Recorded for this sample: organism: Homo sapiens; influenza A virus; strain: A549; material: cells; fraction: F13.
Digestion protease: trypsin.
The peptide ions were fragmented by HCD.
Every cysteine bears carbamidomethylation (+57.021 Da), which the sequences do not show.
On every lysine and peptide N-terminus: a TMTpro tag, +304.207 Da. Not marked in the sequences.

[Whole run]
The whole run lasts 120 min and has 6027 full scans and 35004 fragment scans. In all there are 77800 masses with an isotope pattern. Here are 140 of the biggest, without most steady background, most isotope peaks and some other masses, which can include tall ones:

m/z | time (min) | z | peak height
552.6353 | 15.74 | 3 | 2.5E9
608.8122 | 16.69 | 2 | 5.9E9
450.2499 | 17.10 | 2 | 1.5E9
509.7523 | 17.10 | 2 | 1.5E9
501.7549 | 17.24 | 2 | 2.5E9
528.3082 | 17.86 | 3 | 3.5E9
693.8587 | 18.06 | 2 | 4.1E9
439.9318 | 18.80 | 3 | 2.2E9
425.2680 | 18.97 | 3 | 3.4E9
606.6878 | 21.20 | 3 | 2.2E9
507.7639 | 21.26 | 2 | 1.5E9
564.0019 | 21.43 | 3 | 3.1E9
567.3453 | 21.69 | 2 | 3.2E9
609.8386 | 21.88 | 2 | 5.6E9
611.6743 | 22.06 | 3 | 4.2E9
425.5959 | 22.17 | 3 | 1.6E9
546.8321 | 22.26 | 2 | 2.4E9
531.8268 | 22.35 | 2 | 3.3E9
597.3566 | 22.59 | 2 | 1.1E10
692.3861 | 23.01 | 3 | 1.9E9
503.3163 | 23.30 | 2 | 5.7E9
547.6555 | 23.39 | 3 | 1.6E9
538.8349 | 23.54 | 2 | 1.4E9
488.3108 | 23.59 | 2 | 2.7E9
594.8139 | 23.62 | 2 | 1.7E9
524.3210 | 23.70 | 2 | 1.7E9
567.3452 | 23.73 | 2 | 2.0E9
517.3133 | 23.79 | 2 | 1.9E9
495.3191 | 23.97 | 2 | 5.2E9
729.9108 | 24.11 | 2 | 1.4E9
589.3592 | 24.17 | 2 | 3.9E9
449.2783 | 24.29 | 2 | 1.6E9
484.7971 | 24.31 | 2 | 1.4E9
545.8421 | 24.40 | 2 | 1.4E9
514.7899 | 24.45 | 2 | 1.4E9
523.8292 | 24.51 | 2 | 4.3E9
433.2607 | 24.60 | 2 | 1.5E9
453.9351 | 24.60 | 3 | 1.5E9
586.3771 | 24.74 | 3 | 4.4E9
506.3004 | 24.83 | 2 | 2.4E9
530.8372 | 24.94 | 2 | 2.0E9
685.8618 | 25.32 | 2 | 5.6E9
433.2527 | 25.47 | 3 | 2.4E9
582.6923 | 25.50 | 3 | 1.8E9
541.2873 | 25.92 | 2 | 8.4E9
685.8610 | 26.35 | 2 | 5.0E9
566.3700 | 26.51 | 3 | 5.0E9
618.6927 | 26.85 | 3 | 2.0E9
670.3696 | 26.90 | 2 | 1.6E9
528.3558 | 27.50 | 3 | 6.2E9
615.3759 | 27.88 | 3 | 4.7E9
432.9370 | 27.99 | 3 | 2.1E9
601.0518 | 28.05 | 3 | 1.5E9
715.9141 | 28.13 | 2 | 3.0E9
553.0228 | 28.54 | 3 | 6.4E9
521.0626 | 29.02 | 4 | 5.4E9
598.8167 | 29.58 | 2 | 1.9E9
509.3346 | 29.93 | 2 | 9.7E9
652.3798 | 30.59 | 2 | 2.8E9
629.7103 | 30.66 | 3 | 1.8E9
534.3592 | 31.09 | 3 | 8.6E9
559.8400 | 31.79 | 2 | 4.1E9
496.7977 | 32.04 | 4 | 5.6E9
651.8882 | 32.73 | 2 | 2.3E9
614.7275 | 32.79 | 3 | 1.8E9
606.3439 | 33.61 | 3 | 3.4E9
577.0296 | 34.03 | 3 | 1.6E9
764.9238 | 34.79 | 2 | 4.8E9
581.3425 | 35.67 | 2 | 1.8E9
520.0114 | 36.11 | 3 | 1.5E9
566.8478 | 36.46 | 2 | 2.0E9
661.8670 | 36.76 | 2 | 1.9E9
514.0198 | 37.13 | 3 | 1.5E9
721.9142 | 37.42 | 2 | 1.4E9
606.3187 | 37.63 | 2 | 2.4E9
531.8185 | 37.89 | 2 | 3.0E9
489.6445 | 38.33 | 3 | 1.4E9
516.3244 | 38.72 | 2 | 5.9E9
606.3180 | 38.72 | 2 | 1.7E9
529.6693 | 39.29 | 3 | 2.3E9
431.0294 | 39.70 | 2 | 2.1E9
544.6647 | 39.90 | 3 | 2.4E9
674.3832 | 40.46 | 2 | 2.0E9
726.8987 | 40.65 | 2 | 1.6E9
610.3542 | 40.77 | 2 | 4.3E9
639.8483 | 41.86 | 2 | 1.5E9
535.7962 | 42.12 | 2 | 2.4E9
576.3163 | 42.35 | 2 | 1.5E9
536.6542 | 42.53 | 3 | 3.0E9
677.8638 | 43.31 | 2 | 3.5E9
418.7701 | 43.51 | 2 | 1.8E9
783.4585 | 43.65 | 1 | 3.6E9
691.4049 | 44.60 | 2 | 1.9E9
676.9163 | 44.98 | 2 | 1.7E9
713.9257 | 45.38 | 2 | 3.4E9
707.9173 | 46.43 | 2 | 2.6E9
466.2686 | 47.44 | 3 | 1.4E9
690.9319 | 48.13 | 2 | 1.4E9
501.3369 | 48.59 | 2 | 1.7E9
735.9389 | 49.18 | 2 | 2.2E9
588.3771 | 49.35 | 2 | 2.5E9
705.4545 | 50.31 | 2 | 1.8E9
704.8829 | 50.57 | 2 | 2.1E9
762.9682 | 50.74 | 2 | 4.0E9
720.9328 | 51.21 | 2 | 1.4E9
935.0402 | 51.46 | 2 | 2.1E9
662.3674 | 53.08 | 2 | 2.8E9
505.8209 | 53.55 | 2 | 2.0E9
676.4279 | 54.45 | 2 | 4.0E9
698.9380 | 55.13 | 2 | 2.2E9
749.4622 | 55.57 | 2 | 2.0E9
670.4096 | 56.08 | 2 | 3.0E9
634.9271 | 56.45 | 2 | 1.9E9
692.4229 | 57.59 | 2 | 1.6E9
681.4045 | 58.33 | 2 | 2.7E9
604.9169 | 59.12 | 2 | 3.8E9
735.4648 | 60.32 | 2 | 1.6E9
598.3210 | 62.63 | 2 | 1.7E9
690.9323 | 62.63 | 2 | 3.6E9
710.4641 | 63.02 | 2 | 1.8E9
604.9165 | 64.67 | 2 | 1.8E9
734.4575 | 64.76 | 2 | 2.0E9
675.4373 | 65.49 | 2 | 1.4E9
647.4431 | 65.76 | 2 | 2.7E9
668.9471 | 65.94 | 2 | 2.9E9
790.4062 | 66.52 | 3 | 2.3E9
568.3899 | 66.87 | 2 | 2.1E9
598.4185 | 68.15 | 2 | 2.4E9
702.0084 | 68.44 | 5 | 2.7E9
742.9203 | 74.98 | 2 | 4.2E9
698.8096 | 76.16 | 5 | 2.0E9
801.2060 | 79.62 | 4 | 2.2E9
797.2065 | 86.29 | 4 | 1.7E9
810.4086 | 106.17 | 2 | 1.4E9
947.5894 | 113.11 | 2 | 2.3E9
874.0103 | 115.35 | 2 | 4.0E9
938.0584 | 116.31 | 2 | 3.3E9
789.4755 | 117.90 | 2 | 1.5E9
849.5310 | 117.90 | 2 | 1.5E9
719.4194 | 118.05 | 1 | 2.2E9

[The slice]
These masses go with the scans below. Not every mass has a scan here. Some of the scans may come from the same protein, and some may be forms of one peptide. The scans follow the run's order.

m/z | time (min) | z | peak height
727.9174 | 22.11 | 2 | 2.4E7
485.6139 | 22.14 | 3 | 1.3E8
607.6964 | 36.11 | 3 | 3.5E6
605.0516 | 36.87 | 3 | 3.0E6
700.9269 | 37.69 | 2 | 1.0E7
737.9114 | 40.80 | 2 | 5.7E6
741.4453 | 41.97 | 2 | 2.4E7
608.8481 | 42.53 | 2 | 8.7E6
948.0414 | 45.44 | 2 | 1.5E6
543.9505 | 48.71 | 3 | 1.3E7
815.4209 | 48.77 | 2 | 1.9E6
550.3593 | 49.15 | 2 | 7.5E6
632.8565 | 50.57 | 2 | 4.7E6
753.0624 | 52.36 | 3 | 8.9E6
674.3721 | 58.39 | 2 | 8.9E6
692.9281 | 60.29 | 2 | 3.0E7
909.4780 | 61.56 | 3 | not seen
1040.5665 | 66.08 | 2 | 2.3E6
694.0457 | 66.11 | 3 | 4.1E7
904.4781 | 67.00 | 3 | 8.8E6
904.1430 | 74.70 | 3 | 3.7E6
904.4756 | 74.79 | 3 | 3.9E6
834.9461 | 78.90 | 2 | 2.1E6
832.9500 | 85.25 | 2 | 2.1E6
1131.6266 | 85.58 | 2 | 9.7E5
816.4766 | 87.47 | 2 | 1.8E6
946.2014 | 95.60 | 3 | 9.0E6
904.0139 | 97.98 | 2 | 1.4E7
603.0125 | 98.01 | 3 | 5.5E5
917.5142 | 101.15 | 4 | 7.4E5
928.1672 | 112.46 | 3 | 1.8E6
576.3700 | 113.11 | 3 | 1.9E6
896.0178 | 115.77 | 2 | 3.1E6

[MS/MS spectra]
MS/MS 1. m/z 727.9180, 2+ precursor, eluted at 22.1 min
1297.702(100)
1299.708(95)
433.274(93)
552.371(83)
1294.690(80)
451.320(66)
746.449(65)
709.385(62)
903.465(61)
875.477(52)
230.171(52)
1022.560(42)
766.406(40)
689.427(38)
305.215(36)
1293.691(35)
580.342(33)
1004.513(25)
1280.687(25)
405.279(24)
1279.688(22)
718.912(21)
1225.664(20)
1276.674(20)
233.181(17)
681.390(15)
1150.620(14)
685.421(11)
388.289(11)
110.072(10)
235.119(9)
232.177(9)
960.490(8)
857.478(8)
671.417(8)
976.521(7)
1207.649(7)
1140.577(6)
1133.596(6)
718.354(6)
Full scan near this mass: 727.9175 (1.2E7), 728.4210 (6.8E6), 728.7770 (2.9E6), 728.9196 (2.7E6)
Ranking:
1. QFEGHTK (99%)
Marked peaks: 433.274 (b(1)+); 552.371 (y(2)+); 451.320 (y(1)+); 746.449 (y(4)+); 709.385 (b(3)+); 903.465 (b(5)+); 875.477 (a(5)+); 1022.560 (y(6)+); 766.406 (b(4)+); 689.427 (y(3)+); 305.215 (intact tag); 580.342 (b(2)+); 1004.513 (b(6)+); 405.279 (a(1)+); 718.912 (precursor-H2O++); 681.390 (a(3)+); 110.072 (imm H); 857.478 (y(5)-H2O+); 671.417 (y(3)-H2O+); 976.521 (a(6)+)

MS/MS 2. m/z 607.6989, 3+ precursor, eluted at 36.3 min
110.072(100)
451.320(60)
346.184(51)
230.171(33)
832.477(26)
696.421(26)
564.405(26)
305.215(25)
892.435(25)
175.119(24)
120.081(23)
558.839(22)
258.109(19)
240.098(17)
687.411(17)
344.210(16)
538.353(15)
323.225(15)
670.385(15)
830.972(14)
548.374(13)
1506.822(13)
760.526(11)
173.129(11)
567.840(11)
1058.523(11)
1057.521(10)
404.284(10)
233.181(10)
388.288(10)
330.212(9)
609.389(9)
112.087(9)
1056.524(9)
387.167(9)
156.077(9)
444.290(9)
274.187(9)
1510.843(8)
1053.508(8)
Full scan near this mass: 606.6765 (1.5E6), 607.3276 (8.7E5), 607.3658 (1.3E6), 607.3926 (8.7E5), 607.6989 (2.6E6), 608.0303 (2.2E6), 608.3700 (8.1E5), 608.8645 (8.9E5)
Ranking:
1. RPEPPSTSTLK (90%)
Marked peaks: 451.320 (y(1)+); 564.405 (y(2)+); 305.215 (intact tag); 558.839 (y(8)-H2O++); 687.411 (b(3)+); 344.210 (b(3)++); 670.385 (b(3)-NH3+); 567.840 (y(8)++); 112.087 (imm R-NH3)

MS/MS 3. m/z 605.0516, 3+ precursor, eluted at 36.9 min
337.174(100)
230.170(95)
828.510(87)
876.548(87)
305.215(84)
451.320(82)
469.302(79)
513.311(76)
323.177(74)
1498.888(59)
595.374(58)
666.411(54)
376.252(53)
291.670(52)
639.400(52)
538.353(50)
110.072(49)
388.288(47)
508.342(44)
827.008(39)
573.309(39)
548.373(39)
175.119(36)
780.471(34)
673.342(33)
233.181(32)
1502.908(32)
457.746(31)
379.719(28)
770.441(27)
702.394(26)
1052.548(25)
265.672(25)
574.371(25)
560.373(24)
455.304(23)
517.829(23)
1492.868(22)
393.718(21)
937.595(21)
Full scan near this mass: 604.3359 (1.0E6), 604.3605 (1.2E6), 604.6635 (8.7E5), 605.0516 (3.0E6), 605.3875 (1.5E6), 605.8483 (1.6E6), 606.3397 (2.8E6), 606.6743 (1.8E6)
Ranking:
1. KAEPLASGK (98%)
Marked peaks: 876.548 (y(6)+); 305.215 (intact tag); 451.320 (y(1)+); 469.302 (b(3)++); 595.374 (y(3)+); 666.411 (y(4)+); 508.342 (y(2)+); 574.371 (b(5)++); 517.829 (b(4)++); 937.595 (b(3)+)

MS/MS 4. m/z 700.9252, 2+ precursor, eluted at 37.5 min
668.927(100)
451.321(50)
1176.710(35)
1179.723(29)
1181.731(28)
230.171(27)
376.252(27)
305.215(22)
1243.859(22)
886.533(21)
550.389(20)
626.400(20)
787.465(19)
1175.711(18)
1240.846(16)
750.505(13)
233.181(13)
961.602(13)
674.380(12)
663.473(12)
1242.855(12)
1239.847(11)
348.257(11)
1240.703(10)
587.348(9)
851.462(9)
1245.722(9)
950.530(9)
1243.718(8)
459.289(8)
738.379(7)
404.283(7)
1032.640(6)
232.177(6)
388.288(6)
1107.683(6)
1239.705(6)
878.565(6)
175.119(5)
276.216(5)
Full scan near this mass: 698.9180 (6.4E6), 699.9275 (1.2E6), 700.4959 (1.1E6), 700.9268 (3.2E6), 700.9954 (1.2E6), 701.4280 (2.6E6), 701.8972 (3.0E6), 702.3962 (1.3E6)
Ranking:
1. AM(+15.99)QSLVK (99%)
Marked peaks: 668.927 (precursor-CH4SO++); 451.321 (y(1)+); 376.252 (b(1)+); 305.215 (intact tag); 886.533 (b(6)-CH4SO+); 550.389 (y(2)+); 787.465 (b(5)-CH4SO+); 750.505 (y(4)+); 961.602 (y(6)-CH4SO+); 674.380 (b(4)-CH4SO+); 663.473 (y(3)+); 348.257 (a(1)+); 587.348 (b(3)-CH4SO+); 851.462 (b(5)+); 950.530 (b(6)+); 459.289 (b(2)-CH4SO+); 738.379 (b(4)+); 878.565 (y(5)+)

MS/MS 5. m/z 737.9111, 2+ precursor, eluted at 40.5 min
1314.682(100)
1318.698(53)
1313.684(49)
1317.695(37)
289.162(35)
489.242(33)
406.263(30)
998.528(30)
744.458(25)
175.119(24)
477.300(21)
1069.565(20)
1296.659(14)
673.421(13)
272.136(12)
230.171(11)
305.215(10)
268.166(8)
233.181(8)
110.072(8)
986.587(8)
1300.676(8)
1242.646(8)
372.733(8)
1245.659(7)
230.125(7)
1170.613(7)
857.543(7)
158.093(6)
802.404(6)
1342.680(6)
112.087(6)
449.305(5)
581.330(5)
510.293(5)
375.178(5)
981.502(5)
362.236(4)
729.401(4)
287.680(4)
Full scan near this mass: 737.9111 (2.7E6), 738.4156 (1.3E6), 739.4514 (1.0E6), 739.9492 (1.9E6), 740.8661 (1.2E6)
Ranking:
1. TAPVALEAENR (99%)
Marked peaks: 289.162 (y(2)+); 489.242 (y(4)+); 406.263 (b(1)+); 998.528 (y(9)+); 744.458 (b(5)+); 175.119 (y(1)+); 477.300 (b(2)+); 1069.565 (y(10)+); 673.421 (b(4)+); 272.136 (y(2)-NH3+); 305.215 (intact tag); 268.166 (internal APV); 986.587 (b(7)+); 857.543 (b(6)+); 158.093 (y(1)-NH3+); 802.404 (y(7)+); 112.087 (imm R-NH3); 449.305 (a(2)+); 581.330 (internal PVALEA); 510.293 (internal PVALE); 981.502 (y(9)-NH3+); 729.401 (precursor-NH3++)

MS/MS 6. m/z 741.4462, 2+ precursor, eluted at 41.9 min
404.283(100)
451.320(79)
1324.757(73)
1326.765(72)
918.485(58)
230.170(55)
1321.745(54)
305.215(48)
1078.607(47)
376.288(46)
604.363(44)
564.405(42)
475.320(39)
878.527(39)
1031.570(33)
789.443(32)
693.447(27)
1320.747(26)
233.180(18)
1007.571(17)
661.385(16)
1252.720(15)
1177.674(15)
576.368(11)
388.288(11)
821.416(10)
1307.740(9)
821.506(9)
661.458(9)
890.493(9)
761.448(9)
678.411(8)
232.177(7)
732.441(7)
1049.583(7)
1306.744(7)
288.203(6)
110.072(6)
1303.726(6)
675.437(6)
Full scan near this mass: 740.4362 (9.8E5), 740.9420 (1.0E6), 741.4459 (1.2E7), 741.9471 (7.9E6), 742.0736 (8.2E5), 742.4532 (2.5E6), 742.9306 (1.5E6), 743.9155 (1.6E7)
Ranking:
1. VAEGQELK (99%)
Marked peaks: 404.283 (b(1)+); 451.320 (y(1)+); 918.485 (b(6)+); 305.215 (intact tag); 1078.607 (y(7)+); 376.288 (a(1)+); 604.363 (b(3)+); 564.405 (y(2)+); 475.320 (b(2)+); 878.527 (y(5)+); 1031.570 (b(7)+); 789.443 (b(5)+); 693.447 (y(3)+); 1007.571 (y(6)+); 661.385 (b(4)+); 576.368 (a(3)+); 821.506 (y(4)+); 890.493 (a(6)+); 761.448 (a(5)+); 732.441 (precursor-H2O++); 675.437 (y(3)-H2O+)

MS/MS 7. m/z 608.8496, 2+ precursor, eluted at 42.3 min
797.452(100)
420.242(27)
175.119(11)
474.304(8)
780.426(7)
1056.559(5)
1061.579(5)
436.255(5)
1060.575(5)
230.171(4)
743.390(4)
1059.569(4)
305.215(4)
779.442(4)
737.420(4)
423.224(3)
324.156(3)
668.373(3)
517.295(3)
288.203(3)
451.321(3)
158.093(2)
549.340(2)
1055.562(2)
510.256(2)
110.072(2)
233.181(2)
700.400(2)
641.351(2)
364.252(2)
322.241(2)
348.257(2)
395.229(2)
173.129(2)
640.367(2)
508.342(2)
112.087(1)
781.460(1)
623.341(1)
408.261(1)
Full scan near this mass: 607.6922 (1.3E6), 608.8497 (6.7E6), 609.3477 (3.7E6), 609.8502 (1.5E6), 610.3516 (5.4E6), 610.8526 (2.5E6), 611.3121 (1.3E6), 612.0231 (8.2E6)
Ranking:
1. DPPEVSLR (99%)
Marked peaks: 797.452 (y(7)+); 420.242 (b(1)+); 175.119 (y(1)+); 474.304 (y(4)+); 780.426 (y(7)-NH3+); 743.390 (b(4)+); 305.215 (intact tag); 779.442 (y(7)-H2O+); 423.224 (internal PPEV); 324.156 (internal PPE); 517.295 (b(2)+); 288.203 (y(2)+); 158.093 (y(1)-NH3+); 510.256 (internal PPEVS); 700.400 (y(6)+); 112.087 (imm R-NH3); 623.341 (internal PPEVSL)

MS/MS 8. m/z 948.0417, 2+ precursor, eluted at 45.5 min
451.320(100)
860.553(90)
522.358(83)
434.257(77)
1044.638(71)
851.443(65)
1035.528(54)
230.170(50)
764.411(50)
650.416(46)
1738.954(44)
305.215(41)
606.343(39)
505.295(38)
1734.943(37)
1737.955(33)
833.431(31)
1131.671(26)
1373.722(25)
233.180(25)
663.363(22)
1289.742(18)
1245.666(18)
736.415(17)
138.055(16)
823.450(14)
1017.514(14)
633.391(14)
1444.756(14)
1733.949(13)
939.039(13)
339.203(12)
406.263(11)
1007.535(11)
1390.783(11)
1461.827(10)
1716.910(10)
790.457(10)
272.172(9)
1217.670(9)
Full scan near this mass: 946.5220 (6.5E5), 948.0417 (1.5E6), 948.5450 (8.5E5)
Ranking:
1. EATGTSPSPLQAK (99%)
Marked peaks: 451.320 (y(1)+); 860.553 (y(5)+); 522.358 (y(2)+); 434.257 (b(1)+); 1044.638 (y(7)+); 851.443 (b(6)+); 1035.528 (b(8)+); 764.411 (b(5)+); 650.416 (y(3)+); 305.215 (intact tag); 606.343 (b(3)+); 505.295 (b(2)+); 833.431 (b(6)-H2O+); 1131.671 (y(8)+); 1373.722 (b(11)+); 663.363 (b(4)+); 1289.742 (y(10)+); 1245.666 (b(10)+); 736.415 (a(5)+); 823.450 (a(6)+); 1017.514 (b(8)-H2O+); 633.391 (y(3)-NH3+); 1444.756 (b(12)+); 939.039 (precursor-H2O++); 339.203 (internal PLQ); 406.263 (a(1)+); 1007.535 (a(8)+); 1390.783 (y(11)+); 1461.827 (y(12)+); 1217.670 (a(10)+)

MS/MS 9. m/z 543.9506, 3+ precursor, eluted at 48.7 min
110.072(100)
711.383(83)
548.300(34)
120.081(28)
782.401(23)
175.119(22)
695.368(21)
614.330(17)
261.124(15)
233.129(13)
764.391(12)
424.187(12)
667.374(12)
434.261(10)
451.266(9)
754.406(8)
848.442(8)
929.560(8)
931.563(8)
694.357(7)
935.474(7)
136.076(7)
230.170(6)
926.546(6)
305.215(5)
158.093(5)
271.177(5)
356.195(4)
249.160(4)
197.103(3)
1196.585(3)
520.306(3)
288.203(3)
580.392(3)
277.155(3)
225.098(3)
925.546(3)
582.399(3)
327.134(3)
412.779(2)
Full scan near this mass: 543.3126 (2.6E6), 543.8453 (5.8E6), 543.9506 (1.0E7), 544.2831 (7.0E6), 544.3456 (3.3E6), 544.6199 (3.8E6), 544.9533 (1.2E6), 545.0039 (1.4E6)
Ranking:
1. ENFSHPYYLR (99%)
Marked peaks: 110.072 (imm H); 711.383 (y(5)+); 548.300 (b(2)+); 120.081 (imm F); 782.401 (b(4)+); 175.119 (y(1)+); 695.368 (b(3)+); 614.330 (y(4)+); 261.124 (internal PY); 233.129 (internal PY-CO); 764.391 (b(4)-H2O+); 424.187 (internal PYY); 667.374 (a(3)+); 434.261 (b(1)+); 451.266 (y(3)+); 754.406 (a(4)+); 848.442 (y(6)+); 694.357 (y(5)-NH3+); 935.474 (y(7)+); 136.076 (imm Y); 305.215 (intact tag); 158.093 (y(1)-NH3+); 271.177 (y(2)-NH3+); 356.195 (y(5)++); 249.160 (internal YL-CO); 197.103 (internal SH-CO); 1196.585 (y(9)+); 520.306 (a(2)+); 288.203 (y(2)+); 277.155 (internal YL); 225.098 (internal SH); 327.134 (internal YY)

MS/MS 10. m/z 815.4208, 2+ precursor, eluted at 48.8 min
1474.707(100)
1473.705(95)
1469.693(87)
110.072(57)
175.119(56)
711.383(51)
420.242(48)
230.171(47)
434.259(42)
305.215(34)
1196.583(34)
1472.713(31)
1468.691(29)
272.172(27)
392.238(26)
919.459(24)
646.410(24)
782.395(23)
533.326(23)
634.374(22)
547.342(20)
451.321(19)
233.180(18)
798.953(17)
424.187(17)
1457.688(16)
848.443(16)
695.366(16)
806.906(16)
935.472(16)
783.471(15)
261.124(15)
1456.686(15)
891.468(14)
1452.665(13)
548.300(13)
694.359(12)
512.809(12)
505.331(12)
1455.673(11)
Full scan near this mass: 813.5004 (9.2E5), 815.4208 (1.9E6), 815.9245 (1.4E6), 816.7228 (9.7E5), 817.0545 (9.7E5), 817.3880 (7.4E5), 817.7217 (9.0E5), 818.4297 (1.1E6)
Same neutral mass as scan 9, in a different charge state and at about the same time. The peaks in common include scan 9's b(2)+, b(3)+, b(4)+, y(1)+, y(5)+, y(6)+, y(7)+ and y(9)+.
Ranking:
1. ENFSHPYYLR (99%)
Marked peaks: 110.072 (imm H); 175.119 (y(1)+); 711.383 (y(5)+); 434.259 (b(1)+); 305.215 (intact tag); 1196.583 (y(9)+); 919.459 (b(5)+); 782.395 (b(4)+); 424.187 (internal PYY); 848.443 (y(6)+); 695.366 (b(3)+); 806.906 (precursor-NH3++); 935.472 (y(7)+); 891.468 (a(5)+); 548.300 (b(2)+); 694.359 (y(5)-NH3+)

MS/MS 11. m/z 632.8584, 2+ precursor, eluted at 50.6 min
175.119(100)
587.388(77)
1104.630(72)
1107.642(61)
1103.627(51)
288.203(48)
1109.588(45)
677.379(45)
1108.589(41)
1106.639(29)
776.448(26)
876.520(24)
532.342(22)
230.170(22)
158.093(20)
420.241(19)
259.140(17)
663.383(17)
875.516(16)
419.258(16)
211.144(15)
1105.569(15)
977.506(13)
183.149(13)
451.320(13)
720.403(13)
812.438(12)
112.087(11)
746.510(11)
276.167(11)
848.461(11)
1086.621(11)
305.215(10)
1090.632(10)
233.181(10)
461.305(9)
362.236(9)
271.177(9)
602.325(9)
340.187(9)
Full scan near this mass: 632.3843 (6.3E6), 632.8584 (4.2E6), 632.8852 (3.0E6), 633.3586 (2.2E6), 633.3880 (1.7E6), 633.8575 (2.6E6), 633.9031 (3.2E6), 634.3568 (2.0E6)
Ranking:
1. NLMGQELR (90%)
Marked peaks: 175.119 (y(1)+); 288.203 (y(2)+); 532.342 (b(2)+); 158.093 (y(1)-NH3+); 663.383 (b(3)+); 419.258 (b(1)+); 977.506 (b(6)+); 720.403 (b(4)+); 112.087 (imm R-NH3); 848.461 (b(5)+); 305.215 (intact tag); 271.177 (y(2)-NH3+); 602.325 (y(5)+)
Probably co-isolated: GVTDVVITR [z=2] - 276.167 (y(2)+); 461.305 (b(2)+); 587.388 (y(5)+); 677.379 (b(4)+); 776.448 (b(5)+); 875.516 (b(6)+)

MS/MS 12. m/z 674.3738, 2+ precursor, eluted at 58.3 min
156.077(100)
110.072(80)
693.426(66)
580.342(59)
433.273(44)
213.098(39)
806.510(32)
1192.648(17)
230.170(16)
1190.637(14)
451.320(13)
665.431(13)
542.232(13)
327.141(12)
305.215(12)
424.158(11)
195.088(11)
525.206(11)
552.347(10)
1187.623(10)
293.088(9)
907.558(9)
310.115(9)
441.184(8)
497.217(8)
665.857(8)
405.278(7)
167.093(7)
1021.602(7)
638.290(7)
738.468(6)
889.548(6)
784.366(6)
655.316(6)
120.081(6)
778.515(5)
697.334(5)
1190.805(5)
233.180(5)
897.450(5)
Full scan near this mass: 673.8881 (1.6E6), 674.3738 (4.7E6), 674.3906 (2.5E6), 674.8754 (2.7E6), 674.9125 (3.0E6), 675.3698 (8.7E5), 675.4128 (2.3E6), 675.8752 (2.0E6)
Ranking:
1. QFLLTNNGH (99%)
Marked peaks: 156.077 (y(1)+); 110.072 (imm H); 693.426 (b(3)+); 580.342 (b(2)+); 433.273 (b(1)+); 213.098 (y(2)+); 806.510 (b(4)+); 665.431 (a(3)+); 542.232 (y(5)+); 327.141 (y(3)+); 305.215 (intact tag); 424.158 (y(4)-NH3+); 195.088 (y(2)-H2O+); 525.206 (y(5)-NH3+); 552.347 (a(2)+); 907.558 (b(5)+); 310.115 (y(3)-NH3+); 441.184 (y(4)+); 665.857 (precursor-NH3++); 405.278 (a(1)+); 1021.602 (b(6)+); 638.290 (y(6)-NH3+); 889.548 (b(5)-H2O+); 655.316 (y(6)+); 120.081 (imm F); 778.515 (a(4)+); 897.450 (y(8)-H2O+)

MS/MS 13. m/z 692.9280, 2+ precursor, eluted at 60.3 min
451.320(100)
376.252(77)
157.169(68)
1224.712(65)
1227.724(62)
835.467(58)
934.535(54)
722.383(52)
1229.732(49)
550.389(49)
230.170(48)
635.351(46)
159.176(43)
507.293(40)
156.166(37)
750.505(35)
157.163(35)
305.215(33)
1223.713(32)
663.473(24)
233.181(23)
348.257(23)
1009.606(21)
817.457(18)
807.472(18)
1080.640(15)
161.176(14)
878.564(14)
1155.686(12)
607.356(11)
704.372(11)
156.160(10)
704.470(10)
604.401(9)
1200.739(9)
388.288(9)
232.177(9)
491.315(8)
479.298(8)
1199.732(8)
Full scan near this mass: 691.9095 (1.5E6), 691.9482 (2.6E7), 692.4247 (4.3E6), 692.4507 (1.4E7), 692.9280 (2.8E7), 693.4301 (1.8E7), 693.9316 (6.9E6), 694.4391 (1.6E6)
Against scan 4, this peptide measures about 15.99 Da lighter. The peaks in common include that scan's b(1)+, y(1)+, y(2)+, y(3)+, y(4)+ and y(5)+. Shifted by that mass: that scan's b(4)+ to 722.383, b(5)+ to 835.467, b(6)+ to 934.535.
Ranking:
1. AMQSLVK (99%)
Marked peaks: 451.320 (y(1)+); 376.252 (b(1)+); 835.467 (b(5)+); 934.535 (b(6)+); 722.383 (b(4)+); 550.389 (y(2)+); 635.351 (b(3)+); 507.293 (b(2)+); 750.505 (y(4)+); 305.215 (intact tag); 663.473 (y(3)+); 348.257 (a(1)+); 1009.606 (y(6)+); 817.457 (b(5)-H2O+); 807.472 (a(5)+); 878.564 (y(5)+); 607.356 (a(3)+); 704.372 (b(4)-H2O+); 479.298 (a(2)+)

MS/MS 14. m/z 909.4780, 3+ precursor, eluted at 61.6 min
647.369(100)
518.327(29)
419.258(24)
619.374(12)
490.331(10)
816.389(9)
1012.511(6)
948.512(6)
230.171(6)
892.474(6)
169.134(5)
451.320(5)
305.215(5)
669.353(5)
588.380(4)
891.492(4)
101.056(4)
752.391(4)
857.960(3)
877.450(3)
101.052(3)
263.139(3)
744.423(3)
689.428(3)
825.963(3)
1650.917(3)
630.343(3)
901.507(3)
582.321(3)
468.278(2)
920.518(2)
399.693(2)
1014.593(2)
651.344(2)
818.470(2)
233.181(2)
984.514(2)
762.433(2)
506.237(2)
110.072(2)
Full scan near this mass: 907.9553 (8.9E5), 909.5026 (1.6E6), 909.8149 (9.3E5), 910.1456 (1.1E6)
Ranking:
1. YNSM(+15.99)PVPGPNGTILM(+15.99)ETHK (99%)
Marked peaks: 816.389 (b(4)+); 1012.511 (b(6)+); 948.512 (b(6)-CH4SO+); 451.320 (y(1)+); 305.215 (intact tag); 669.353 (b(3)+); 588.380 (y(2)+); 752.391 (b(4)-CH4SO+); 857.960 (y(13)++); 689.428 (y(3)+); 825.963 (y(13)-CH4SO++); 1650.917 (y(13)-CH4SO+); 901.507 (y(5)-CH4SO+); 582.321 (b(2)+); 468.278 (b(1)+); 1014.593 (y(6)-CH4SO+); 651.344 (b(3)-H2O+); 818.470 (y(4)+); 984.514 (a(6)+); 110.072 (imm H)

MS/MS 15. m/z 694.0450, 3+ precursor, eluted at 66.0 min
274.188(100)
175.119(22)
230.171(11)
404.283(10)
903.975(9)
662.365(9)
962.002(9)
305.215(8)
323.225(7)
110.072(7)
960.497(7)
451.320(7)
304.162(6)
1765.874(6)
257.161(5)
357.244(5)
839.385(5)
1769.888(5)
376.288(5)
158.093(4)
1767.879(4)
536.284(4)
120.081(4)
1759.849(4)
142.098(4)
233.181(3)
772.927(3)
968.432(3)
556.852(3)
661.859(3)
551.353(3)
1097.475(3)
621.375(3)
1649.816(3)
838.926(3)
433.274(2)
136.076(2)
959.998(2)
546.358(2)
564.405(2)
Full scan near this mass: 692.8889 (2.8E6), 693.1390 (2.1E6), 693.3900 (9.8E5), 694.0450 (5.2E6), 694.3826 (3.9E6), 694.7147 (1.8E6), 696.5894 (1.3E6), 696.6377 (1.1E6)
Ranking:
1. VFKEESSEFDVR (99%)
Marked peaks: 274.188 (y(2)+); 175.119 (y(1)+); 404.283 (b(1)+); 903.975 (b(10)++); 305.215 (intact tag); 257.161 (y(2)-NH3+); 839.385 (y(7)+); 376.288 (a(1)+); 158.093 (y(1)-NH3+); 536.284 (y(4)+); 120.081 (imm F); 772.927 (b(8)++); 968.432 (y(8)+); 556.852 (b(4)++); 551.353 (b(2)+); 1097.475 (y(9)+); 621.375 (b(5)++); 838.926 (y(11)++)

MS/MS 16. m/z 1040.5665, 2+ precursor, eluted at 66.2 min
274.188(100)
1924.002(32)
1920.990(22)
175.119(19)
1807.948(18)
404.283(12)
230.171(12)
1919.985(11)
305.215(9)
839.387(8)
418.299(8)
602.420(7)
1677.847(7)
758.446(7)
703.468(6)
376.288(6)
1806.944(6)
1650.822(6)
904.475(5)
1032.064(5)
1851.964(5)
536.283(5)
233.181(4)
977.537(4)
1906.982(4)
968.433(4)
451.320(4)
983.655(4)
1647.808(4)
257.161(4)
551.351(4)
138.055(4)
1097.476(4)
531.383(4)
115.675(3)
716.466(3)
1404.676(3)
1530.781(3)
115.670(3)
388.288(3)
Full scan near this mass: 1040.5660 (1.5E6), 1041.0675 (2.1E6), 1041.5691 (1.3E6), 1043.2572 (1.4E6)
The same neutral mass as scan 15, in a different charge state and at about the same time. The peaks in common include that scan's b(1)+, b(2)+, y(1)+, y(2)+, y(4)+, y(7)+, y(8)+ and y(9)+.
Ranking:
1. VFKEESSEFDVR (99%)
Marked peaks: 274.188 (y(2)+); 175.119 (y(1)+); 404.283 (b(1)+); 305.215 (intact tag); 839.387 (y(7)+); 376.288 (a(1)+); 1806.944 (b(10)+); 536.283 (y(4)+); 968.433 (y(8)+); 983.655 (b(3)+); 257.161 (y(2)-NH3+); 551.351 (b(2)+); 1097.476 (y(9)+)

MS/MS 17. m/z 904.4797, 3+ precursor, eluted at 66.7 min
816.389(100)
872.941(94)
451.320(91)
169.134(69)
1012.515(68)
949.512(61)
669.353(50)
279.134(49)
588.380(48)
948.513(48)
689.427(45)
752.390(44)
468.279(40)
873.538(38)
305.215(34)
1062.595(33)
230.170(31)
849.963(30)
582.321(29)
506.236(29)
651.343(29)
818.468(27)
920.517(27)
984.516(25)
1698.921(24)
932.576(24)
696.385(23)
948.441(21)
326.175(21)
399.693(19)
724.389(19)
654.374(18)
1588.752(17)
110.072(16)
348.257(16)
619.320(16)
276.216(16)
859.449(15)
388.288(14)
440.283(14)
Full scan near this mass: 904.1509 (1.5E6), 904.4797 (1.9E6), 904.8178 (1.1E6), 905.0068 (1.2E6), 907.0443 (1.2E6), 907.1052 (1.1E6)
Ranking:
1. YNSM(+15.99)PVPGPNGTILMETHK with an M+1 precursor (99%)
Marked peaks: 816.389 (b(4)+); 451.320 (y(1)+); 1012.515 (b(6)+); 949.512 (y(5)+); 669.353 (b(3)+); 588.380 (y(2)+); 948.513 (b(6)-CH4SO+); 689.427 (y(3)+); 752.390 (b(4)-CH4SO+); 468.279 (b(1)+); 305.215 (intact tag); 1062.595 (y(6)+); 849.963 (y(13)++); 582.321 (b(2)+); 651.343 (b(3)-H2O+); 818.468 (y(4)+); 984.516 (a(6)+); 1698.921 (y(13)+); 110.072 (imm H); 440.283 (a(1)+)

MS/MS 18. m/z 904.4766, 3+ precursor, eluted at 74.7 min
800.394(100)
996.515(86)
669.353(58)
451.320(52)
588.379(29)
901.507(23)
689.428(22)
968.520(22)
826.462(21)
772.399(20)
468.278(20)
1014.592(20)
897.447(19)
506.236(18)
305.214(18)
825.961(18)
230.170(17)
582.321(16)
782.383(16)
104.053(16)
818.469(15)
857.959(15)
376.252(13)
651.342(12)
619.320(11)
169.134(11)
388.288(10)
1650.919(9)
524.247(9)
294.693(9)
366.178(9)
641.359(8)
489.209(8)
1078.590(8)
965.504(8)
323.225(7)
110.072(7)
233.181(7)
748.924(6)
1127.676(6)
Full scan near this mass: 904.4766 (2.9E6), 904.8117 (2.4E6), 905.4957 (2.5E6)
Ranking:
1. YNSMPVPGPNGTILM(+15.99)ETHK with an M+1 precursor (90%)
2. YNSMPVPGPN(+0.98)GTILM(+15.99)ETHK (10%)
Marked peaks, taking the likeliest candidate: 800.394 (b(4)+); 996.515 (b(6)+); 669.353 (b(3)+); 451.320 (y(1)+); 588.379 (y(2)+); 901.507 (y(5)-CH4SO+); 689.428 (y(3)+); 968.520 (a(6)+); 826.462 (y(13)-CH4SO++ 13C); 772.399 (a(4)+); 468.278 (b(1)+); 1014.592 (y(6)-CH4SO+); 897.447 (b(5)+); 305.214 (intact tag); 825.961 (y(13)-CH4SO++); 582.321 (b(2)+); 782.383 (b(4)-H2O+); 104.053 (imm M); 818.469 (y(4)+); 857.959 (y(13)++); 651.342 (b(3)-H2O+); 1650.919 (y(13)-CH4SO+); 524.247 (internal PGPNGT); 294.693 (y(2)++); 366.178 (internal PGPN); 641.359 (a(3)+); 1078.590 (y(6)+); 965.504 (y(5)+); 110.072 (imm H); 1127.676 (y(7)-CH4SO+)

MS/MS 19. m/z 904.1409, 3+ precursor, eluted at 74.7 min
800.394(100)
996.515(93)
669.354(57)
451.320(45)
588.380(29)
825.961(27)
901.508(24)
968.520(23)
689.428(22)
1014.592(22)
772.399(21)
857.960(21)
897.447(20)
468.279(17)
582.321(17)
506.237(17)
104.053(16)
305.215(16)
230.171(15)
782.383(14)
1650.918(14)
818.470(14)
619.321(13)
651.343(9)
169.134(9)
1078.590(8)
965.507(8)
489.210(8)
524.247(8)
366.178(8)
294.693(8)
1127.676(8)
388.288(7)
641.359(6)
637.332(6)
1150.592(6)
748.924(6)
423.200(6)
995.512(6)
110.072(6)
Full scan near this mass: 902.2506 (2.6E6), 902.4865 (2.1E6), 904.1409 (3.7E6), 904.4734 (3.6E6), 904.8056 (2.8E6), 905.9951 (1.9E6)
Compared with scan 14, the neutral mass is about 16.01 Da lighter. Shared peaks include scan 14's b(1)+, b(2)+, b(3)+, y(1)+, y(2)+, y(3)+, y(4)+ and y(13)++. Moved by the same mass: that scan's b(4)+ to 800.394, b(6)+ to 996.515.
Ranking:
1. YNSMPVPGPNGTILM(+15.99)ETHK (90%)
Marked peaks: 800.394 (b(4)+); 996.515 (b(6)+); 669.354 (b(3)+); 451.320 (y(1)+); 588.380 (y(2)+); 825.961 (y(13)-CH4SO++); 901.508 (y(5)-CH4SO+); 968.520 (a(6)+); 689.428 (y(3)+); 1014.592 (y(6)-CH4SO+); 772.399 (a(4)+); 857.960 (y(13)++); 897.447 (b(5)+); 468.279 (b(1)+); 582.321 (b(2)+); 104.053 (imm M); 305.215 (intact tag); 782.383 (b(4)-H2O+); 1650.918 (y(13)-CH4SO+); 818.470 (y(4)+); 651.343 (b(3)-H2O+); 1078.590 (y(6)+); 965.507 (y(5)+); 524.247 (internal PGPNGT); 366.178 (internal PGPN); 294.693 (y(2)++); 1127.676 (y(7)-CH4SO+); 641.359 (a(3)+); 1150.592 (b(8)+); 423.200 (internal PGPNG); 110.072 (imm H)

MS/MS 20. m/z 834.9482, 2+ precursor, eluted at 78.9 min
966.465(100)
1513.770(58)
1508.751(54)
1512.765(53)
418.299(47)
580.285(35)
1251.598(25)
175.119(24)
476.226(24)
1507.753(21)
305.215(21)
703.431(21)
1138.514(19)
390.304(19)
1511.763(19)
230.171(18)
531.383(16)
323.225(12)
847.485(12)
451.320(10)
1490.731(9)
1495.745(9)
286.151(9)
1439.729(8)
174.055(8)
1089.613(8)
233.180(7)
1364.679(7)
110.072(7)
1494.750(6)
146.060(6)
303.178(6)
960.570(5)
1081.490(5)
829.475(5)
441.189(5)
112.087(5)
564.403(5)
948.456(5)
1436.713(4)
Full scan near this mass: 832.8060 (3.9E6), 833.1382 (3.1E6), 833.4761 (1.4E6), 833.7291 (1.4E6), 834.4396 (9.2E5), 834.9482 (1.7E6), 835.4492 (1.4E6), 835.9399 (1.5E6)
Ranking:
1. LLGDGSLESW(+3.99)QR (90%)
Marked peaks: 966.465 (y(8)+); 418.299 (b(1)+); 580.285 (y(4)+); 1251.598 (y(11)+); 175.119 (y(1)+); 476.226 (y(3)-NH3+); 305.215 (intact tag); 703.431 (b(4)+); 1138.514 (y(10)+); 390.304 (a(1)+); 531.383 (b(2)+); 847.485 (b(6)+); 286.151 (y(2)-NH3+); 1089.613 (b(8)+); 303.178 (y(2)+); 960.570 (b(7)+); 1081.490 (y(9)+); 829.475 (b(6)-H2O+); 112.087 (imm R-NH3); 948.456 (y(8)-H2O+)

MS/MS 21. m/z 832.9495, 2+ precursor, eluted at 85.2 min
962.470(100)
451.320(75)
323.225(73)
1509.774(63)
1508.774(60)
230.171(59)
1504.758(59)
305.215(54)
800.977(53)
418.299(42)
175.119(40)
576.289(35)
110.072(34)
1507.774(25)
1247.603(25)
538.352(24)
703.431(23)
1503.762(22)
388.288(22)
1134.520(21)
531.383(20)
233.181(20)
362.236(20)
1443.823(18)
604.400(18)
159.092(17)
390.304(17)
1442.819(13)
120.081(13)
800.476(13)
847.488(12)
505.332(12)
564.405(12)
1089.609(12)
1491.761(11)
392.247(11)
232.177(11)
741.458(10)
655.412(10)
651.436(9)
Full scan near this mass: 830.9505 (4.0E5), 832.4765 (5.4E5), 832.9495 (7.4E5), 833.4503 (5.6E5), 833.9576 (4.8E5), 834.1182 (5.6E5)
Relative to scan 20, this peptide measures about 4.00 Da lighter. Shared peaks include scan 20's b(1)+, b(2)+, b(4)+, b(6)+, b(8)+ and y(1)+. Moved by the same mass: that scan's y(4)+ to 576.289, y(8)+ to 962.470, y(10)+ to 1134.520, y(11)+ to 1247.603.
Ranking:
1. LLGDGSLESWQR (99%)
Marked peaks: 962.470 (y(8)+); 305.215 (intact tag); 418.299 (b(1)+); 175.119 (y(1)+); 576.289 (y(4)+); 1247.603 (y(11)+); 703.431 (b(4)+); 1134.520 (y(10)+); 531.383 (b(2)+); 159.092 (imm W); 390.304 (a(1)+); 847.488 (b(6)+); 1089.609 (b(8)+)

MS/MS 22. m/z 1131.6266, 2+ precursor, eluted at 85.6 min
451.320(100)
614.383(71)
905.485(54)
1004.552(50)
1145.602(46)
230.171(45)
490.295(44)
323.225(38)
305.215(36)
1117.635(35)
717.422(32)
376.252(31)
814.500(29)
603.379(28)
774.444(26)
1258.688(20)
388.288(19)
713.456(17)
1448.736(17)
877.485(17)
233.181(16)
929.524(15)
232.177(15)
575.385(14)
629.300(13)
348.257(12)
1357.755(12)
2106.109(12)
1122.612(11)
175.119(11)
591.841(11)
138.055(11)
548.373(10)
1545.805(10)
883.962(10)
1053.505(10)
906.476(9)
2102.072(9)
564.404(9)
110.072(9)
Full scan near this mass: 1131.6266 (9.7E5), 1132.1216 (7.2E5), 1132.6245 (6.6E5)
Ranking:
1. ANLNGMVISEDTVYK (90%)
Marked peaks: 451.320 (y(1)+); 614.383 (y(2)+); 905.485 (b(6)+); 1004.552 (b(7)+); 1145.602 (y(7)+); 490.295 (b(2)+); 305.215 (intact tag); 1117.635 (b(8)+); 717.422 (b(4)+); 376.252 (b(1)+); 814.500 (y(4)+); 603.379 (b(3)+); 774.444 (b(5)+); 1258.688 (y(8)+); 713.456 (y(3)+); 1448.736 (b(11)+); 877.485 (a(6)+); 929.524 (y(5)+); 575.385 (a(3)+); 348.257 (a(1)+); 1357.755 (y(9)+); 1122.612 (precursor-H2O++); 1545.805 (y(11)+)

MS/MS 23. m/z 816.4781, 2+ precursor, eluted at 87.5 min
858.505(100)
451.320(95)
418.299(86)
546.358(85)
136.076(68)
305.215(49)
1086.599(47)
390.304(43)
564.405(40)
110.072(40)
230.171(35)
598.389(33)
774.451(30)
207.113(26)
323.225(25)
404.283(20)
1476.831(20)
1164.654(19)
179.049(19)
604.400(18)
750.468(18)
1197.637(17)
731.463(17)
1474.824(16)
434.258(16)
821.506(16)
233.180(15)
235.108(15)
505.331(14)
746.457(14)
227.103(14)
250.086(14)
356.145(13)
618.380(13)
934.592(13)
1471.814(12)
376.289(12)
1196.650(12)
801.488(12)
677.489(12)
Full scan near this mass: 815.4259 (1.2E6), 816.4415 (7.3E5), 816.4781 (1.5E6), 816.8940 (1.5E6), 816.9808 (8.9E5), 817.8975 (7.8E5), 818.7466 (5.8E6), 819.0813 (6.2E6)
Ranking:
1. IQPMPYFK (99%)
Marked peaks: 858.505 (y(4)+); 451.320 (y(1)+); 418.299 (b(1)+); 546.358 (b(2)+); 136.076 (imm Y); 305.215 (intact tag); 1086.599 (y(6)+); 390.304 (a(1)+); 598.389 (y(2)+); 774.451 (b(4)+); 1197.637 (y(7)-NH3+); 746.457 (a(4)+)

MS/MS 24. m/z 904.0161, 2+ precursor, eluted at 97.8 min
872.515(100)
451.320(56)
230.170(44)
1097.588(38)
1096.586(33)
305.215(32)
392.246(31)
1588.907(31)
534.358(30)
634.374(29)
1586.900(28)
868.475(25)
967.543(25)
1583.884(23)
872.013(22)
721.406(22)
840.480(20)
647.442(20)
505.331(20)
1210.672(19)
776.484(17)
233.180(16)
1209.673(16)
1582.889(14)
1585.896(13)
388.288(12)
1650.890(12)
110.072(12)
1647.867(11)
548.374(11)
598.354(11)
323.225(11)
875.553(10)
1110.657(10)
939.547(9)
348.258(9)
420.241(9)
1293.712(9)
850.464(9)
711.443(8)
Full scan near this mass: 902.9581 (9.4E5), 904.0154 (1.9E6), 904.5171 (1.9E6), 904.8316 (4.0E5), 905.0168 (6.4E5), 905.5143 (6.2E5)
Ranking:
1. SLESFVELM(+15.99)K (99%)
Marked peaks: 451.320 (y(1)+); 1097.588 (b(7)+ 13C); 1096.586 (b(7)+); 305.215 (intact tag); 392.246 (b(1)+); 534.358 (y(2)-CH4SO+); 634.374 (b(3)+); 868.475 (b(5)+); 967.543 (b(6)+); 872.013 (precursor-CH4SO++); 721.406 (b(4)+); 840.480 (y(4)+); 647.442 (y(3)-CH4SO+); 505.331 (b(2)+); 1210.672 (b(8)+ 13C); 776.484 (y(4)-CH4SO+); 1209.673 (b(8)+); 598.354 (y(2)+); 875.553 (y(5)-CH4SO+); 939.547 (y(5)+); 850.464 (b(5)-H2O+); 711.443 (y(3)+)

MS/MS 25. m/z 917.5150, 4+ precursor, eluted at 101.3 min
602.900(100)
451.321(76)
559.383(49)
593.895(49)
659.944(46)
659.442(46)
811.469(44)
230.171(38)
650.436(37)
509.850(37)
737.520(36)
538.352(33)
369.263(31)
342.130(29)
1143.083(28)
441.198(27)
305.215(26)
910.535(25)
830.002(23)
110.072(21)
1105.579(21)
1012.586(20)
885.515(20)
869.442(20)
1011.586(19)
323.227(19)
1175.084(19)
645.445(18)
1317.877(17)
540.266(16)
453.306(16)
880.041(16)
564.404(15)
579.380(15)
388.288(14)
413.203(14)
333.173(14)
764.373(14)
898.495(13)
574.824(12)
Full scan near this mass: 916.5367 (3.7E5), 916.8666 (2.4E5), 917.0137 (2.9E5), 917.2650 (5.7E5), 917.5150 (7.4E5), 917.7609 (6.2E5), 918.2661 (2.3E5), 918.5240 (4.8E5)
Ranking:
1. KPALVSIPEDVVQAEAGGM(+15.99)HTVCLSK with an M+2 precursor (98%)
Marked peaks: 602.900 (b(6)++); 451.321 (y(1)+); 559.383 (b(5)++); 593.895 (b(6)-H2O++); 659.944 (b(7)++ 13C); 659.442 (b(7)++); 811.469 (y(4)+); 650.436 (b(7)-H2O++); 509.850 (b(4)++); 737.520 (b(1)+); 538.352 (y(2)+); 369.263 (b(1)++); 342.130 (internal PED); 441.198 (internal PEDV); 305.215 (intact tag); 910.535 (y(5)+); 830.002 (b(10)++); 110.072 (imm H); 1012.586 (y(6)+ 13C); 1011.586 (y(6)+); 1317.877 (b(7)+); 540.266 (internal PEDVV); 453.306 (b(3)++); 574.824 (y(7)++)

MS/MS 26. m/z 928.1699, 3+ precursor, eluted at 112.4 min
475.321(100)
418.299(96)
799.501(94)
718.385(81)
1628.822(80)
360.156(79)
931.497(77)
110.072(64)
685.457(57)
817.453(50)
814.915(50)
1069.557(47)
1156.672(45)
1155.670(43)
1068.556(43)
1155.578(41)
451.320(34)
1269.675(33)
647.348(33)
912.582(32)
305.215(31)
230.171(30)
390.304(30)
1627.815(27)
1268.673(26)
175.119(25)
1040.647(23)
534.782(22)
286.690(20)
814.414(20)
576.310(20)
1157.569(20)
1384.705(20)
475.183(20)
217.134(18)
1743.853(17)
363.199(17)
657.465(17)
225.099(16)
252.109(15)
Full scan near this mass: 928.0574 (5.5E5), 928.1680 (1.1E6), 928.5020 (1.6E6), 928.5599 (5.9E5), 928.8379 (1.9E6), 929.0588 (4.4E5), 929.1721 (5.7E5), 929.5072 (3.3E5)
Ranking:
1. LGPLNLQDPFDLSHNVAANVTSR (99%)
Marked peaks: 475.321 (b(2)+); 418.299 (b(1)+); 799.501 (b(5)+); 718.385 (y(7)+); 360.156 (internal DPF); 931.497 (y(9)+); 110.072 (imm H); 685.457 (b(4)+); 817.453 (y(8)+); 1069.557 (y(10)+ 13C); 1156.672 (b(8)+ 13C); 1155.670 (b(8)+); 1068.556 (y(10)+); 1155.578 (y(11)+); 1269.675 (y(12)+ 13C); 647.348 (y(6)+); 912.582 (b(6)+); 305.215 (intact tag); 390.304 (a(1)+); 1627.815 (y(15)+); 1268.673 (y(12)+); 175.119 (y(1)+); 1040.647 (b(7)+); 534.782 (y(10)++); 814.414 (y(15)++); 576.310 (y(5)+); 475.183 (internal DPFD); 363.199 (y(3)+); 657.465 (a(4)+); 225.099 (internal SH); 252.109 (internal HN)

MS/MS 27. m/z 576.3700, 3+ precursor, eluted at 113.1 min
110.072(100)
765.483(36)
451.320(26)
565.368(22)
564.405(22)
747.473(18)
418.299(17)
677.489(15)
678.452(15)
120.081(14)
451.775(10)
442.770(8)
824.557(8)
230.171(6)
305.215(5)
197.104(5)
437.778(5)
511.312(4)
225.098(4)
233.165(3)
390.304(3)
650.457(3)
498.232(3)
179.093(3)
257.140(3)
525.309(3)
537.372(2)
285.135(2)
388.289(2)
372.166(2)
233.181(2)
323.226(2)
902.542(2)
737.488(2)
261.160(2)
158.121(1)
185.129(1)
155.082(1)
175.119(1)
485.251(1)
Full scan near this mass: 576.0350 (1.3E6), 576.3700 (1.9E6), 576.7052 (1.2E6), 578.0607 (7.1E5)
Ranking:
1. LFISHFLLK with an M+1 precursor (99%)
Marked peaks: 110.072 (imm H); 765.483 (b(4)+); 451.320 (y(1)+); 565.368 (b(2)+); 564.405 (y(2)+); 747.473 (b(4)-H2O+); 418.299 (b(1)+); 677.489 (y(3)+); 678.452 (b(3)+); 120.081 (imm F); 451.775 (b(5)++); 442.770 (b(5)-H2O++); 824.557 (y(4)+); 305.215 (intact tag); 197.104 (internal SH-CO); 225.098 (internal SH); 233.165 (internal FI-CO); 390.304 (a(1)+); 650.457 (a(3)+); 257.140 (internal HF-CO); 525.309 (b(6)++); 537.372 (a(2)+); 285.135 (internal HF); 372.166 (internal SHF); 902.542 (b(5)+); 737.488 (a(4)+); 261.160 (internal FI); 485.251 (internal FISH)

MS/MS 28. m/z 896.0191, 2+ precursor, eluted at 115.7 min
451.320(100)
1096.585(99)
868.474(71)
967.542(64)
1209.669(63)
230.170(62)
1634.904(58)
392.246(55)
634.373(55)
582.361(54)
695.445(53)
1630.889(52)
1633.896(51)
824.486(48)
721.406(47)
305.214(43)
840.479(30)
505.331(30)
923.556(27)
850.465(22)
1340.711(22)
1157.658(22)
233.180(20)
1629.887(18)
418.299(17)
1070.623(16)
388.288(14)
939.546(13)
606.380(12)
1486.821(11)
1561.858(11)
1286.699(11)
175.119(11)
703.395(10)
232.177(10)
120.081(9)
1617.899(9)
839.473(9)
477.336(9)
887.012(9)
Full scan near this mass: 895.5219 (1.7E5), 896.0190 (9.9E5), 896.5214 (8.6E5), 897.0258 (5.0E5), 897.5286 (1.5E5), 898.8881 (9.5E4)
Against scan 24, the neutral mass is about 15.99 Da lighter. The peaks in common include that scan's b(2)+, b(3)+, b(4)+, b(5)+, b(6)+, b(7)+, b(8)+ and y(1)+. Shifted by that mass: scan 24's y(2)+ to 582.361, y(3)+ to 695.445, y(4)+ to 824.486, y(5)+ to 923.556.
Ranking:
1. SLESFVELMK (99%)
Marked peaks: 451.320 (y(1)+); 1096.585 (b(7)+); 868.474 (b(5)+); 967.542 (b(6)+); 1209.669 (b(8)+); 392.246 (b(1)+); 634.373 (b(3)+); 582.361 (y(2)+); 695.445 (y(3)+); 824.486 (y(4)+); 721.406 (b(4)+); 305.214 (intact tag); 840.479 (a(5)+); 505.331 (b(2)+); 923.556 (y(5)+); 850.465 (b(5)-H2O+); 1340.711 (b(9)+); 1157.658 (y(7)+); 1070.623 (y(6)+); 939.546 (a(6)+); 606.380 (a(3)+); 1286.699 (y(8)+); 703.395 (b(4)-H2O+); 120.081 (imm F); 477.336 (a(2)+); 887.012 (precursor-H2O++)

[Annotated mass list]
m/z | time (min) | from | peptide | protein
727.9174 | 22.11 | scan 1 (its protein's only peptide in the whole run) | QFEGHTK | UTP15 (rests on one peptide)
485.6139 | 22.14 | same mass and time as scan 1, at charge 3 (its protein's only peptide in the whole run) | QFEGHTK | UTP15 (rests on one peptide)
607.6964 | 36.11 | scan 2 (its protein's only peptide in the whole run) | RPEPPSTSTLK | RAD18 (rests on one peptide)
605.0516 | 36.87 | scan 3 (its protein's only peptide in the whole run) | KAEPLASGK | GPRIN1 (rests on one peptide)
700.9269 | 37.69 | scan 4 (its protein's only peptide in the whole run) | AM(+15.99)QSLVK | CHMP3 (rests on one peptide)
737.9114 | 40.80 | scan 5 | TAPVALEAENR | SYTL2 (or a close relative)
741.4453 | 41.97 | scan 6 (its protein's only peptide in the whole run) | VAEGQELK | TM7SF2 (rests on one peptide)
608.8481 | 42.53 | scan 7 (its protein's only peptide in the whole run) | DPPEVSLR | FPGT (or a close relative) (rests on one peptide)
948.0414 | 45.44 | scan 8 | EATGTSPSPLQAK | SYTL2
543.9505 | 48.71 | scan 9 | ENFSHPYYLR | MYO15B
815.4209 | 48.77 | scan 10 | ENFSHPYYLR | MYO15B
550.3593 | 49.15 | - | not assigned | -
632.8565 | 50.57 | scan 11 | NLMGQELR | MYO15B
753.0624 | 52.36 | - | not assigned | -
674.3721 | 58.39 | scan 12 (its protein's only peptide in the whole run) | QFLLTNNGH | CA12 (rests on one peptide)
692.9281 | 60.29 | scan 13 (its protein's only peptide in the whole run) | AMQSLVK | CHMP3 (rests on one peptide)
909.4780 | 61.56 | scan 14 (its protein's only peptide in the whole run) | YNSM(+15.99)PVPGPNGTILM(+15.99)ETHK | SLC31A1 (rests on one peptide)
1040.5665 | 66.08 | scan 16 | VFKEESSEFDVR | NEPRO
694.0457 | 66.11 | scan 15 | VFKEESSEFDVR | NEPRO
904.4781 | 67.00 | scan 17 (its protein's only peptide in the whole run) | YNSM(+15.99)PVPGPNGTILMETHK with an M+1 precursor | SLC31A1 (rests on one peptide)
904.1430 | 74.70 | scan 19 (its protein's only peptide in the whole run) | YNSMPVPGPNGTILM(+15.99)ETHK | SLC31A1 (rests on one peptide)
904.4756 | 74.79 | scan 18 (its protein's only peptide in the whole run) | YNSMPVPGPNGTILM(+15.99)ETHK with an M+1 precursor | SLC31A1 (rests on one peptide)
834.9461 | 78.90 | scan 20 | LLGDGSLESW(+3.99)QR | MYO15B
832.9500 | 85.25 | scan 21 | LLGDGSLESWQR | MYO15B
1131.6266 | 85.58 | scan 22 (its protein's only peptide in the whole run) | ANLNGMVISEDTVYK | WDR76 (rests on one peptide)
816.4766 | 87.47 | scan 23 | IQPMPYFK | NEPRO
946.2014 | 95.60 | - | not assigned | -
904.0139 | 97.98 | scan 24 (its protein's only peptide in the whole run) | SLESFVELM(+15.99)K | KRT80 (or a close relative), a contaminant (rests on one peptide)
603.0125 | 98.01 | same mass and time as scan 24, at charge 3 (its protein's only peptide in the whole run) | SLESFVELM(+15.99)K | KRT80 (or a close relative), a contaminant (rests on one peptide)
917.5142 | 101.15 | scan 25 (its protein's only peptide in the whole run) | KPALVSIPEDVVQAEAGGM(+15.99)HTVCLSK with an M+2 precursor | RCC1 (rests on one peptide)
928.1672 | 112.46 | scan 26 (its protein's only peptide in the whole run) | LGPLNLQDPFDLSHNVAANVTSR | TUT1 (rests on one peptide)
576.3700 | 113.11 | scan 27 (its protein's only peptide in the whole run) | LFISHFLLK with an M+1 precursor | NOM1 (rests on one peptide)
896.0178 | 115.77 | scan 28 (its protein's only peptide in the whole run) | SLESFVELMK | KRT80 (or a close relative), a contaminant (rests on one peptide)

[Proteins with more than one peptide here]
- Scans 5 and 8: 2 peptides of Isoform 5 of Synaptotagmin-like protein 2 (SYTL2, Q9HCH5-7). These scans cover residues 252-264 and 1081-1091 of its 1256 residues. 1 of the peptides could also come from a close relative.
- Scans 9, 10, 11, 20 and 21: 3 peptides of Unconventional myosin-XVB (MYO15B, Q96JP2). These scans cover residues 1581-1592, 2315-2324 and 2957-2964 of its 3096 residues.
- Scans 15, 16 and 23: 2 peptides of Nucleolus and neural progenitor protein (NEPRO, Q6NW34). These scans cover residues 211-218 and 302-313 of its 567 residues.